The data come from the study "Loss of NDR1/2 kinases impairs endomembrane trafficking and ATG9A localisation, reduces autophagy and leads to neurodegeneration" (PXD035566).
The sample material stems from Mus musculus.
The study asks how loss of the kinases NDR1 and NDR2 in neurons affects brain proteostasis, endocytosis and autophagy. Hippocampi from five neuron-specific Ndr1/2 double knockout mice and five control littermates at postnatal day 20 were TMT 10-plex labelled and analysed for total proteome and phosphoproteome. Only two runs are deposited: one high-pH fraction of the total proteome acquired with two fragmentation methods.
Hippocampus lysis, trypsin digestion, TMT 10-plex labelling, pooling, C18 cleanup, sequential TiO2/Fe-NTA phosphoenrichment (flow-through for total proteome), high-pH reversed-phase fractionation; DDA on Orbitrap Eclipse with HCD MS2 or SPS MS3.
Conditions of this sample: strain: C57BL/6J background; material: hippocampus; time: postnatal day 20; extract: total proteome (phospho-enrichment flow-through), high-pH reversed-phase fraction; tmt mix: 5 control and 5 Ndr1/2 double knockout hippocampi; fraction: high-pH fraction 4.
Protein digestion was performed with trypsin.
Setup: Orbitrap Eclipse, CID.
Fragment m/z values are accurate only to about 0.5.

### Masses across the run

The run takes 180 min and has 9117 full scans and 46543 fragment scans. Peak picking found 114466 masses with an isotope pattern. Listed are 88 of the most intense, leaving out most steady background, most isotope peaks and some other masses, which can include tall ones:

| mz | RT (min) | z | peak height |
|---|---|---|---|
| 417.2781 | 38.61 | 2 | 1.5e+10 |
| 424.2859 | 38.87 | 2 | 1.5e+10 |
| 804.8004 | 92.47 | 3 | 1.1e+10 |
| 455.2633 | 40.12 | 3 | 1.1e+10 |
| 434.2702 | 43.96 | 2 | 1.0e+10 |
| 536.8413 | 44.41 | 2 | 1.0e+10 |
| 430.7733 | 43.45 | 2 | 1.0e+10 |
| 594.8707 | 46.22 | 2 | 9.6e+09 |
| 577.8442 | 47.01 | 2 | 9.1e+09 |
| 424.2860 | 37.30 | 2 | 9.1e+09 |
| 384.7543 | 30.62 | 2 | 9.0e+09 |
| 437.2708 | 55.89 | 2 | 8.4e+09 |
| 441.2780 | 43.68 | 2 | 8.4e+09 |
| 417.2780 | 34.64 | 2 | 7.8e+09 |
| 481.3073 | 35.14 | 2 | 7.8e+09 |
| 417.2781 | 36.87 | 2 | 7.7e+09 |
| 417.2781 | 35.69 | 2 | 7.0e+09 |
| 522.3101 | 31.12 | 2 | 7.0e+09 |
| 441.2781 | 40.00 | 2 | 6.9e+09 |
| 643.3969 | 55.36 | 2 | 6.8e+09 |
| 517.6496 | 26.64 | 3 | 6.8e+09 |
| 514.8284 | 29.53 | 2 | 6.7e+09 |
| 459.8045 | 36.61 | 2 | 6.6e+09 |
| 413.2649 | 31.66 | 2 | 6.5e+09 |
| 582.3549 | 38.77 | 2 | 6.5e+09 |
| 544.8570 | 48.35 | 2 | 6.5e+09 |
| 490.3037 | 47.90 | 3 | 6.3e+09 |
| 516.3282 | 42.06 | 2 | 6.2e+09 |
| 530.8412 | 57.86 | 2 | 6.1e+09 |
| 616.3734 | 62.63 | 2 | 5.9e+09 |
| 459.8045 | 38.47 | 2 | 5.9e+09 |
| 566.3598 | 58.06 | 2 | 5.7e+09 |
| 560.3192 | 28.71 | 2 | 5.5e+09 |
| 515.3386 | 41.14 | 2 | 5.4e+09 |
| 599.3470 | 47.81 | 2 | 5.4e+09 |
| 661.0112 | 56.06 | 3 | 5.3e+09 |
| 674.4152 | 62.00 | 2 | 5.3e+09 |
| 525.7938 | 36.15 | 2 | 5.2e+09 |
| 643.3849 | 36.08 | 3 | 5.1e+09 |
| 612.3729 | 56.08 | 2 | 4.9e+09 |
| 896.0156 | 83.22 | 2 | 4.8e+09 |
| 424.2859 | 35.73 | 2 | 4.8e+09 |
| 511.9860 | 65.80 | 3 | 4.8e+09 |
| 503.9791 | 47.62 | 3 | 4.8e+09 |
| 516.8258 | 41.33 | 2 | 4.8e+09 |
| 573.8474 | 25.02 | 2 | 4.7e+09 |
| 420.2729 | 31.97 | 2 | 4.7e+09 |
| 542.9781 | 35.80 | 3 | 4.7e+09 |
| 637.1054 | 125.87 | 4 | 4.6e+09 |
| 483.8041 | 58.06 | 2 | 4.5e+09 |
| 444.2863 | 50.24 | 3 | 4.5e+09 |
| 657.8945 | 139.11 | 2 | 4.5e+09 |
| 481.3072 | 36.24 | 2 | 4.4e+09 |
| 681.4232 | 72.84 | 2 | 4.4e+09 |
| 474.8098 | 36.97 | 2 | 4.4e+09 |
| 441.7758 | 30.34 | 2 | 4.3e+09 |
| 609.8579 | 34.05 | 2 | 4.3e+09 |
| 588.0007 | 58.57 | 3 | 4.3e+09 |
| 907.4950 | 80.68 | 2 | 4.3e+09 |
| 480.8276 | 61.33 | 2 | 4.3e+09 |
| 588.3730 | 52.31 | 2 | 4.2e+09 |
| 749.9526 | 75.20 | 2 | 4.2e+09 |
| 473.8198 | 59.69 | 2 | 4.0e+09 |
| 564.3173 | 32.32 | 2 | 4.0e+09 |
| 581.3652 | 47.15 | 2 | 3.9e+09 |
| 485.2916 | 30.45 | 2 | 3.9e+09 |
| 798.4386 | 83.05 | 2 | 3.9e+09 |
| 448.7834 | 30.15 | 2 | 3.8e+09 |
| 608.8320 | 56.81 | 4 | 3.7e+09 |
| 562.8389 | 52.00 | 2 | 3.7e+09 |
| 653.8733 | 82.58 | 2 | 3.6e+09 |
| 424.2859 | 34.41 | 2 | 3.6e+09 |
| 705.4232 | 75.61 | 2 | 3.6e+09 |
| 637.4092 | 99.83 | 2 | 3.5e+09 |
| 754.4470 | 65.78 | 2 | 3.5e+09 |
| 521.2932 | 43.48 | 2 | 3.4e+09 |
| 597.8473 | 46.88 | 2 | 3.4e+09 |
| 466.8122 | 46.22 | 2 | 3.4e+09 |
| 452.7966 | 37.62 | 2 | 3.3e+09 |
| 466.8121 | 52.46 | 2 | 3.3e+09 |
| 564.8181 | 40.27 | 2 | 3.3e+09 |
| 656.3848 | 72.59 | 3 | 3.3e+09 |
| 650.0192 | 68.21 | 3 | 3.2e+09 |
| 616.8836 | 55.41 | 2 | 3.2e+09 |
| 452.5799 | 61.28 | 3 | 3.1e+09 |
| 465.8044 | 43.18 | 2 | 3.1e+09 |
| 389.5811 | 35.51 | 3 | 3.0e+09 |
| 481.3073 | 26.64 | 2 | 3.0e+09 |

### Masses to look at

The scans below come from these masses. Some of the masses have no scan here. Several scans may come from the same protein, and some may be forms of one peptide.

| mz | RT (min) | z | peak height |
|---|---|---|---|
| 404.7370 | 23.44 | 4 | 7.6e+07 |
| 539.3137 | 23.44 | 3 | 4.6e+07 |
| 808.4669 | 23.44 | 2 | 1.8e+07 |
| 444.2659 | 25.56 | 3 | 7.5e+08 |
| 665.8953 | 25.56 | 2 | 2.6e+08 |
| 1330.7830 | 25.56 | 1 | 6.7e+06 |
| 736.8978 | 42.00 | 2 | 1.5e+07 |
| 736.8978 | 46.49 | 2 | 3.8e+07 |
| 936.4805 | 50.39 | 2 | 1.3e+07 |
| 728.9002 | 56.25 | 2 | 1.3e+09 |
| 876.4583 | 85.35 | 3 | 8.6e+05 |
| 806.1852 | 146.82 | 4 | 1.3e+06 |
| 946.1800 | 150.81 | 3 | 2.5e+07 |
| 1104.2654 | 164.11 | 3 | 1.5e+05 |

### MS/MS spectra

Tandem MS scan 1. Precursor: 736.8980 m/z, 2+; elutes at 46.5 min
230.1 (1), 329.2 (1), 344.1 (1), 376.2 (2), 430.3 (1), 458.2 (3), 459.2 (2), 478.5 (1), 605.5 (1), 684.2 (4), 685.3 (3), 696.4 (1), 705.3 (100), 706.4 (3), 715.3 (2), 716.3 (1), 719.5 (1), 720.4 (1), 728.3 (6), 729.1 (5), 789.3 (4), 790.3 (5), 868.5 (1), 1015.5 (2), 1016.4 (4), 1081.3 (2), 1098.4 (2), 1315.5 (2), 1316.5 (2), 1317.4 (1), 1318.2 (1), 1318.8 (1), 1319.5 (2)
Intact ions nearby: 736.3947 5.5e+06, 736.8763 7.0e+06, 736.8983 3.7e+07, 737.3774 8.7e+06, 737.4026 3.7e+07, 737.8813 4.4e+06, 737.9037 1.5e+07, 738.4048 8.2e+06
Annotation:
  376.2 y1 +K[+229.1629]
  789.3 y4 +PW[+15.9949]N
  344.1 b1 +[+229.1629]-N
  458.2 b2 +N
  684.2 b4 +PE
Call: [+229.1629]-NNPEPW[+15.9949]NK[+229.1629]
Confidence: 0.35
Other candidates: [+229.1629]-NNPEP[+15.9949]WNK[+229.1629] 0.05; none of these 0.60

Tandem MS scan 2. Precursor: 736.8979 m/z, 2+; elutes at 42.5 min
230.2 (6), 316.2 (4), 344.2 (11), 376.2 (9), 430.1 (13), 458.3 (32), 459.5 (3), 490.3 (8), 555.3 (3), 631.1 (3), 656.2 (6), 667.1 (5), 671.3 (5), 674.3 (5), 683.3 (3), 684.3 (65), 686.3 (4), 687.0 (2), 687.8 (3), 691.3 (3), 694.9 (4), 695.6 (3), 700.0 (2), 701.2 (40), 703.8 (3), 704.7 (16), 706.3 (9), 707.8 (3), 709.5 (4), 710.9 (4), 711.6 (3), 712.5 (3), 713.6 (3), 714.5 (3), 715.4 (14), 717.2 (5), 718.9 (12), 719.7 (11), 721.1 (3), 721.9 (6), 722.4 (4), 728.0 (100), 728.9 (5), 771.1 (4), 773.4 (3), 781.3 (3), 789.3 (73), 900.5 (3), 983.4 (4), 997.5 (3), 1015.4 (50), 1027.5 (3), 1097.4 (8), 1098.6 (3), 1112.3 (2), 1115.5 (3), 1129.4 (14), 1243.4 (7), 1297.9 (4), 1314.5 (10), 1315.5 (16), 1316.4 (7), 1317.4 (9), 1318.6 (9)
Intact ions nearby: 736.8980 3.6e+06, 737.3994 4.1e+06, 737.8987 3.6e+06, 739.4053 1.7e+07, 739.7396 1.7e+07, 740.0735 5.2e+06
Annotation:
  376.2 y1 +K[+229.1629]
  490.3 y2 +N
  789.3 y4 +PW[+15.9949]
  1015.4 y6 +PE
  1129.4 y7 +N
  344.2 b1 +[+229.1629]-N
  458.3 b2 +N
  555.3 b3 +P
  684.3 b4 +E
  781.3 b5 +P
  983.4 b6 +W[+15.9949]
  1097.4 b7 +N
  674.3 y3-H2O
  900.5 y5-H2O
  997.5 y6-H2O
  316.2 a1
  430.1 a2
  728.0 precursor-H2O++
  1098.6 b7 M+1
Call: [+229.1629]-NNPEPW[+15.9949]NK[+229.1629]
Confidence: 0.75
Other candidates: none of these 0.25

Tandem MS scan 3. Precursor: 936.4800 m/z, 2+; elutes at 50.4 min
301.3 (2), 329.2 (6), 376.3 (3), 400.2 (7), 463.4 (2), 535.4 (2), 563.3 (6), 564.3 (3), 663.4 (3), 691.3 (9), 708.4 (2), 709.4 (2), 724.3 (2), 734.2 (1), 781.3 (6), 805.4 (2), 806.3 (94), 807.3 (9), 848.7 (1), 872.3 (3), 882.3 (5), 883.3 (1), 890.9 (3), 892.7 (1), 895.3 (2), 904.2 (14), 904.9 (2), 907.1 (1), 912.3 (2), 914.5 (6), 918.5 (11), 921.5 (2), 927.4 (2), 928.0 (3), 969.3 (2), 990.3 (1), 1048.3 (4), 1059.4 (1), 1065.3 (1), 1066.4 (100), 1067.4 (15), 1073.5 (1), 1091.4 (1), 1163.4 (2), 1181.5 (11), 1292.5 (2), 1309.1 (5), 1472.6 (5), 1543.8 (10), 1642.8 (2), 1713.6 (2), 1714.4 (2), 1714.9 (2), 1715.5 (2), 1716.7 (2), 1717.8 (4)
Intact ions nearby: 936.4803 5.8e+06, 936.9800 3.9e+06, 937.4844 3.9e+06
Annotation:
  376.3 y1 +K[+229.1629]
  463.4 y2 +S
  724.3 y4 +C[+57.0215]T
  781.3 y5 +G
  882.3 y6 +T
  969.3 y7 +S
  1066.4 y8 +P
  1181.5 y9 +D
  1472.6 y11 +YQ
  1543.8 y12 +A
  329.2 b1 +[+229.1629]-V
  400.2 b2 +A
  563.3 b3 +Y
  691.3 b4 +Q
  806.3 b5 +D
  1048.3 y8-H2O
  301.3 a1
  663.4 a4
  807.3 b5 M+1
  883.3 y6 M+1
  1067.4 y8 M+1
Call: [+229.1629]-VAYQDPSTGC[+57.0215]TSK[+229.1629]
Confidence: 0.99

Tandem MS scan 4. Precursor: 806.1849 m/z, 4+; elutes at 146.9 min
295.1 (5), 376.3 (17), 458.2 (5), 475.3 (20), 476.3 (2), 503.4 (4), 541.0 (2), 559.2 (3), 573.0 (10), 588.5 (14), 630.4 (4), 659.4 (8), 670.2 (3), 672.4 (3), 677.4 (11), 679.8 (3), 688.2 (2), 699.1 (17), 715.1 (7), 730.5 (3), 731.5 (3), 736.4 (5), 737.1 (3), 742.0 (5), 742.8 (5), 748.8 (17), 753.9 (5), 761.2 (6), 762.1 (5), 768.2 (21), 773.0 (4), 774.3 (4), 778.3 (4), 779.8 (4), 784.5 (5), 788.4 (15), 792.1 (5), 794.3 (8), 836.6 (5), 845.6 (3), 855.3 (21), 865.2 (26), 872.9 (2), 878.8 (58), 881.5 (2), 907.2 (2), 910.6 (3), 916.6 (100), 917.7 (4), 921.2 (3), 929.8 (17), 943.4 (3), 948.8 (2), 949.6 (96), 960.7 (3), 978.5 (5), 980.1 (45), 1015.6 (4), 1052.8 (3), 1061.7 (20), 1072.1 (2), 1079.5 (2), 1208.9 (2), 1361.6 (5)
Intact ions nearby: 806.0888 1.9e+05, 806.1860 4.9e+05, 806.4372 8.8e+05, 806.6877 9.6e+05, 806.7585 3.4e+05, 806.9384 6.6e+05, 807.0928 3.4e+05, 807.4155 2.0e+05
Annotation:
  376.3 y1 +K[+229.1629]
  475.3 y2 +V
  588.5 y3 +L
  659.4 y4 +A
  978.5 y7 +GDF
  1079.5 y8 +T
  503.4 b6++
  794.3 b11++
  980.1 b14++ +LEE
  1015.6 b15++ +A
  677.4 b15+++
  748.8 b17+++ +IT
  855.3 b20+++ +GDF
  878.8 b21+++ +A
  916.6 b22+++ +L
  949.6 b23+++ +V
  476.3 y2 M+1
Call: [+229.1629]-EVREFN[+0.9840]GQHFILEEAITGDFALVK[+229.1629]
Confidence: 0.95

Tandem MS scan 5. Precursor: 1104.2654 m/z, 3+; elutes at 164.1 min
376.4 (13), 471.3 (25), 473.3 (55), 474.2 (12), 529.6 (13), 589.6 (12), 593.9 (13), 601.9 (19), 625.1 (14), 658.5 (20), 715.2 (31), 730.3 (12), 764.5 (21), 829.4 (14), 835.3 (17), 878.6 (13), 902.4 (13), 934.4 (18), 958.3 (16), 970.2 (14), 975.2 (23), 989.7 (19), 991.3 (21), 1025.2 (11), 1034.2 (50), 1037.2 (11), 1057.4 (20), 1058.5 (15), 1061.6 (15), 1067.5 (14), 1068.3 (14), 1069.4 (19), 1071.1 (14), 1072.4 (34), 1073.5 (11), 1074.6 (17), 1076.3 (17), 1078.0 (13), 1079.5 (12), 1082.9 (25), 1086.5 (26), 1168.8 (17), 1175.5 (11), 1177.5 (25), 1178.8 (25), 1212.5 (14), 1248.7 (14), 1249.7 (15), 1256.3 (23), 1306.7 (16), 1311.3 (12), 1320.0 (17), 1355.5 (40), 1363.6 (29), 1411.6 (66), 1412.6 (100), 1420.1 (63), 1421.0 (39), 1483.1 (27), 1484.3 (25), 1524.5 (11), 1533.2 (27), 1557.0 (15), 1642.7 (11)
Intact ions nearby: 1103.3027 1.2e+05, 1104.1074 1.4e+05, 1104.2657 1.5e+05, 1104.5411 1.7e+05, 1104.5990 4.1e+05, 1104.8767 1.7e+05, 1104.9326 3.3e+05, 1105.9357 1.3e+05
Annotation: no ion series assigned
Call: no confident match

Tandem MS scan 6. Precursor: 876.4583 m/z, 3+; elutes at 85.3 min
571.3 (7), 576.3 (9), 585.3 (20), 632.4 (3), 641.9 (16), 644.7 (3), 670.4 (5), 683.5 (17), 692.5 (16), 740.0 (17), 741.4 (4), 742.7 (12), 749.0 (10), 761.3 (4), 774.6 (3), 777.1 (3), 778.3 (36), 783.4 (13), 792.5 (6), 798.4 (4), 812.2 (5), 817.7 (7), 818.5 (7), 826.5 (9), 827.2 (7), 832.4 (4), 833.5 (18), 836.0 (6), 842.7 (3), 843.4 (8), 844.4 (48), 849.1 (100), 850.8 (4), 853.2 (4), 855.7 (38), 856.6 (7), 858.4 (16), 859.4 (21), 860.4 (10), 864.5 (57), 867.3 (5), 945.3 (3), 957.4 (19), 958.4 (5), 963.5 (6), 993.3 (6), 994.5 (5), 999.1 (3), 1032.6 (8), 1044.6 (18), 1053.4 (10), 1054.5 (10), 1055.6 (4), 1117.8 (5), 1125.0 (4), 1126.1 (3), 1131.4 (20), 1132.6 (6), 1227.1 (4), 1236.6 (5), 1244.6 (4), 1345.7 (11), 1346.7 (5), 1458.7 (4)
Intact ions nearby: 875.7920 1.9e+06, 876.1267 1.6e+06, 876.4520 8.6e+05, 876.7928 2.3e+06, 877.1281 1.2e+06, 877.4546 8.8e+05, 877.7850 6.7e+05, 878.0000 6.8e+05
Annotation:
  761.3 y6
  957.4 y8 +PV
  1044.6 y9 +S
  1131.4 y10 +S
  1244.6 y11 +L
  1345.7 y12 +T
  1458.7 y13 +L
  798.4 y14++ +H
  670.4 b5
  741.4 b6 +A
  945.3 b8 +FG
  641.9 b11++ +SHL
  692.5 b12++ +T
  749.0 b13++ +L
  792.5 b14++ +S
  836.0 b15++ +S
  1227.1 b22++
  843.4 y7-NH3
  683.5 b12-H2O++
  740.0 b13-H2O++
  783.4 b14-H2O++
  585.3 b10++ or a4
  958.4 y8 M+1
  1132.6 y10 M+1
  1346.7 y12 M+1
Call: [+229.1629]-TQGPGAFGSHLTLSSPVETEQVR
Confidence: 0.99

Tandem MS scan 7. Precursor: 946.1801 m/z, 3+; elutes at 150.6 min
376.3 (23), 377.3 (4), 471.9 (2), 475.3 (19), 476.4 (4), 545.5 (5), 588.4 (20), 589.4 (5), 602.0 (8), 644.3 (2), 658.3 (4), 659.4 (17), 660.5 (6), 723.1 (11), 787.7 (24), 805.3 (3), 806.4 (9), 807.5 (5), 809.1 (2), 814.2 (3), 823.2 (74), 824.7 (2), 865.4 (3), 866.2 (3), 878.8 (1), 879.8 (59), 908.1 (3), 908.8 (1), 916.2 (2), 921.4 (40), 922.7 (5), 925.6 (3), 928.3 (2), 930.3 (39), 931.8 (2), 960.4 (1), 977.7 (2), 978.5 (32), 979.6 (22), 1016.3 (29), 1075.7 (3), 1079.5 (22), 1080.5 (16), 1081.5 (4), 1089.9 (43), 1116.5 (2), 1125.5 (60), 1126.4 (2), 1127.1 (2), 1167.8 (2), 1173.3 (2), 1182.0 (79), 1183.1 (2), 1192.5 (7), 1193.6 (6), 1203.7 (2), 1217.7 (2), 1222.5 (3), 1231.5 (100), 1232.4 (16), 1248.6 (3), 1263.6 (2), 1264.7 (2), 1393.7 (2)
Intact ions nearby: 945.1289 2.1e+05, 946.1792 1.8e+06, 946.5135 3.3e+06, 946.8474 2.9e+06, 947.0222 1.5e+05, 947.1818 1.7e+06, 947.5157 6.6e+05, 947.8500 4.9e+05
Against scan 4, the neutral mass is about 385.19 Da lighter. The peaks in common include that scan's y1, y2, y3, y4, y7 and y8. Moved by the same mass, divided by the ion's charge: that scan's b11++ to 602.0 (b8++ here), b14++ to 787.7 (b11++ here), b15++ to 823.2 (b12++ here).
Annotation:
  376.3 y1 +K[+229.1629]
  475.3 y2 +V
  588.4 y3 +L
  659.4 y4 +A
  806.4 y5 +F
  921.4 y6 +D
  978.5 y7 +G
  1079.5 y8 +T
  1192.5 y9 +I
  1263.6 y10 +A
  805.3 b5
  471.9 b6++ +H
  602.0 b8++ +FI
  658.3 b9++ +L
  723.1 b10++ +E
  787.7 b11++ +E
  823.2 b12++ +A
  879.8 b13++ +I
  930.3 b14++ +T
  1089.9 b17++ +GDF
  1125.5 b18++ +A
  1182.0 b19++ +L
  1231.5 b20++ +V
  865.4 y14-H2O++
  1016.3 b16++ or y16++
  377.3 y1 M+1
  476.4 y2 M+1
  589.4 y3 M+1
  660.5 y4 M+1
  807.5 y5 M+1
  979.6 y7 M+1
  1193.6 y9 M+1
  1264.7 y10 M+1
Call: [+229.1629]-EFNGQHFILEEAITGDFALVK[+229.1629]
Confidence: 0.99

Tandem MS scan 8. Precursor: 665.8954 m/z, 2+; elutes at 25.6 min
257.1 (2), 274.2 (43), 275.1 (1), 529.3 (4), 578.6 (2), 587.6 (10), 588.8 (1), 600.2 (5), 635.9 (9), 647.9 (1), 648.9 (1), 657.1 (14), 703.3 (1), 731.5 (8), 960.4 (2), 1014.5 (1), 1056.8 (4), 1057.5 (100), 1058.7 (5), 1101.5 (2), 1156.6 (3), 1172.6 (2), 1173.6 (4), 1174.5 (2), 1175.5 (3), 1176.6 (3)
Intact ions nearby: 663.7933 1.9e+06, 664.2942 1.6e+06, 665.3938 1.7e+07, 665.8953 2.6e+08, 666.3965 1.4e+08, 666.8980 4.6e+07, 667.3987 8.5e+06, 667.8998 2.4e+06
Annotation:
  274.2 y2 +VR
  600.2 y6
  731.5 b3 +[+229.1629]-SGK[+229.1629]
  1057.5 b7
  529.3 b7++
  1156.6 b8 +V
  257.1 y2-NH3
  657.1 precursor-H2O++
  1058.7 b7 M+1
Call: [+229.1629]-SGK[+229.1629]PGGDVR
Confidence: 0.99

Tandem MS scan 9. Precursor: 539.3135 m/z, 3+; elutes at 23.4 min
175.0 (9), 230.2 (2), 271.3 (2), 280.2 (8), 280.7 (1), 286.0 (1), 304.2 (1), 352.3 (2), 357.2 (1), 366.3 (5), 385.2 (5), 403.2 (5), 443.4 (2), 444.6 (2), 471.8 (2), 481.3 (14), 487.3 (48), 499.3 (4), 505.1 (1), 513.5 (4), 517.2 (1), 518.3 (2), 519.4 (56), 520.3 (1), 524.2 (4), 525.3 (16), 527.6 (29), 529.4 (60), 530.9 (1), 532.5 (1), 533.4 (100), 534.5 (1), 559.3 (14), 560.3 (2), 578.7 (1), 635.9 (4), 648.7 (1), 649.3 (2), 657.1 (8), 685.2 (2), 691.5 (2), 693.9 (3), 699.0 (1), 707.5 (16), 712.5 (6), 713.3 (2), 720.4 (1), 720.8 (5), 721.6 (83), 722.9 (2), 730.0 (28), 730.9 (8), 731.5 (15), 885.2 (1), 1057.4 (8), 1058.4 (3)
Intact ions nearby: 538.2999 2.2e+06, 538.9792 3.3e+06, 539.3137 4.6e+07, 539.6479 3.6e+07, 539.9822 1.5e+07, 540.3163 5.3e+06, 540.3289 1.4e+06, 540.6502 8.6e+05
Compared with scan 8, the neutral mass is about 285.14 Da heavier. Recurring here: that scan's b3, b7 and b7++. Shifted by that mass: scan 8's y2 to 559.3 (y4 here).
Annotation:
  175.0 y1 +R
  559.3 y4 +VRE
  280.2 y4++
  731.5 b3 +[+229.1629]-SGK[+229.1629]
  1057.4 b7
  529.4 b7++
  657.1 b9++ +VR
  721.6 b10++ +E
  481.3 b10+++
  712.5 b10-H2O++
  533.4 precursor-H2O+++
  560.3 y4 M+1
  1058.4 b7 M+1
Call: [+229.1629]-SGK[+229.1629]PGGDVRER
Confidence: 0.99

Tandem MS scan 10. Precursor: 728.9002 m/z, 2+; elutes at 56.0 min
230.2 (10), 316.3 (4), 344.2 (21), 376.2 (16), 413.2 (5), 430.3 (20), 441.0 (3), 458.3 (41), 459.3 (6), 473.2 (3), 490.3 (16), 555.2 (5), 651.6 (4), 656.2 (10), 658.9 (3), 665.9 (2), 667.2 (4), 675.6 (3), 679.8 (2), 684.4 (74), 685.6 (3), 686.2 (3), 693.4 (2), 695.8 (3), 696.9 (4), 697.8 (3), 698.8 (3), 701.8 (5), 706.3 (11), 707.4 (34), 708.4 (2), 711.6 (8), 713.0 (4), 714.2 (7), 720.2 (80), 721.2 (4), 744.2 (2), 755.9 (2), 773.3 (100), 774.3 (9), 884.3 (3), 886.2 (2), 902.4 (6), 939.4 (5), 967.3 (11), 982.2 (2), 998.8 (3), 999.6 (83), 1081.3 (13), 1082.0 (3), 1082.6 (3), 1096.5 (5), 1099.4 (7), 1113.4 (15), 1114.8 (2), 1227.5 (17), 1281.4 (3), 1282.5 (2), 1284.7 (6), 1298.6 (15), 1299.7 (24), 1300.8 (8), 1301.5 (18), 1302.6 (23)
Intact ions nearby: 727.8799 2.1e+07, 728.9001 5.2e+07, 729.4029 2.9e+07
Annotation:
  376.2 y1 +K[+229.1629]
  490.3 y2 +N
  773.3 y4 +PW
  902.4 y5 +E
  999.6 y6 +P
  1113.4 y7 +N
  344.2 b1 +[+229.1629]-N
  458.3 b2 +N
  555.2 b3 +P
  684.4 b4 +E
  967.3 b6 +PW
  1081.3 b7 +N
  473.2 y2-NH3
  1096.5 y7-NH3
  441.0 b2-NH3
  667.2 b4-NH3
  316.3 a1
  430.3 a2
  720.2 precursor-H2O++
  459.3 b2 M+1
  685.6 b4 M+1
  774.3 y4 M+1
Call: [+229.1629]-NNPEPWNK[+229.1629]
Confidence: 0.99

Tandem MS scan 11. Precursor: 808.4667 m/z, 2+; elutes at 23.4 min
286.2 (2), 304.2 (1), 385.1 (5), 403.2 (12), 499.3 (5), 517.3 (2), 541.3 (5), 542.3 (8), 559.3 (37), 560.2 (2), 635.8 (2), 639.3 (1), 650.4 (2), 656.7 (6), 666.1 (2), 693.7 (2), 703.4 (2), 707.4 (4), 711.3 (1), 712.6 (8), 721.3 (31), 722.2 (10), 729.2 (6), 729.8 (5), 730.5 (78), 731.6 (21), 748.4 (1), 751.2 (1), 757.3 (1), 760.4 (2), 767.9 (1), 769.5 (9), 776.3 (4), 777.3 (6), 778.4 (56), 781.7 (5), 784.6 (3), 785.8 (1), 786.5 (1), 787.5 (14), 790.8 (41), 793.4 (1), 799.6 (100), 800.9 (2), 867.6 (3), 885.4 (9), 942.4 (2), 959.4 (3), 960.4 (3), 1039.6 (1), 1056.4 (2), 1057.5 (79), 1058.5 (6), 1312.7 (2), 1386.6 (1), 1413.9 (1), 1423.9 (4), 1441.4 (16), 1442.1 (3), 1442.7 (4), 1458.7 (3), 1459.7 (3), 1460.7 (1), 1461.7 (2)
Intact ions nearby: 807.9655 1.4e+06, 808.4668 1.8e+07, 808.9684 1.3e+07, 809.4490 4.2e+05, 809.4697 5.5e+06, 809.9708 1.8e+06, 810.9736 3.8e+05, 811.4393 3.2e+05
Same neutral mass as scan 9, at another charge and at about the same time. Shared peaks include that scan's b7, b10++ and y4.
Annotation:
  559.3 y4
  885.4 y8
  650.4 y10++ +GK[+229.1629]
  1057.5 b7
  1312.7 b9 +VR
  1441.4 b10 +E
  721.3 b10++
  541.3 y4-H2O
  542.3 y4-NH3
  1423.9 b10-H2O
  703.4 a3
  799.6 precursor-H2O++
  560.2 y4 M+1
  1058.5 b7 M+1
Call: [+229.1629]-SGK[+229.1629]PGGDVRER
Confidence: 0.99

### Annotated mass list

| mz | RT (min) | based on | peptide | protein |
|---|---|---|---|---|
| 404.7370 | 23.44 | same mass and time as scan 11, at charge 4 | [+229.1629]-SGK[+229.1629]PGGDVRER | Oxct1 |
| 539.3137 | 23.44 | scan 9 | [+229.1629]-SGK[+229.1629]PGGDVRER | Oxct1 |
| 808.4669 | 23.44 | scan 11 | [+229.1629]-SGK[+229.1629]PGGDVRER | Oxct1 |
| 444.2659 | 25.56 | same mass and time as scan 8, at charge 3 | [+229.1629]-SGK[+229.1629]PGGDVR | Oxct1 |
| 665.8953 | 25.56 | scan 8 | [+229.1629]-SGK[+229.1629]PGGDVR | Oxct1 |
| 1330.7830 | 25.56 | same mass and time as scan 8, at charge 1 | [+229.1629]-SGK[+229.1629]PGGDVR | Oxct1 |
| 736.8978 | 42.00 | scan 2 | [+229.1629]-NNPEPW[+15.9949]NK[+229.1629] (uncertain) | Ndufa4, if the peptide is right |
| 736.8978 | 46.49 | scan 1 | [+229.1629]-NNPEPW[+15.9949]NK[+229.1629] (only a guess) | Ndufa4, if the peptide is right |
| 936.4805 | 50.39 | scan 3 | [+229.1629]-VAYQDPSTGC[+57.0215]TSK[+229.1629] | Rin1 |
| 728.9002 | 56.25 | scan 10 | [+229.1629]-NNPEPWNK[+229.1629] | Ndufa4 |
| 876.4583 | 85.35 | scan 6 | [+229.1629]-TQGPGAFGSHLTLSSPVETEQVR | Rin1 |
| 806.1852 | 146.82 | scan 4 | [+229.1629]-EVREFN[+0.9840]GQHFILEEAITGDFALVK[+229.1629] | Oxct1 |
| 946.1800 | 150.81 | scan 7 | [+229.1629]-EFNGQHFILEEAITGDFALVK[+229.1629] | Oxct1 |
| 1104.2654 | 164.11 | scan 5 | unknown | - |

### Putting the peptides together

- Scans 3 and 6: 2 peptides of Ras and Rab interactor 1 (Rin1, Q921Q7). These scans cover residues 463-485 and 619-631 of its 763 residues.
- Scans 4, 7, 8, 9 and 11: 4 peptides of Succinyl-CoA:3-ketoacid coenzyme A transferase 1, mitochondrial (Oxct1, Q9D0K2). These scans cover residues 188-211 and 294-304 of its 520 residues.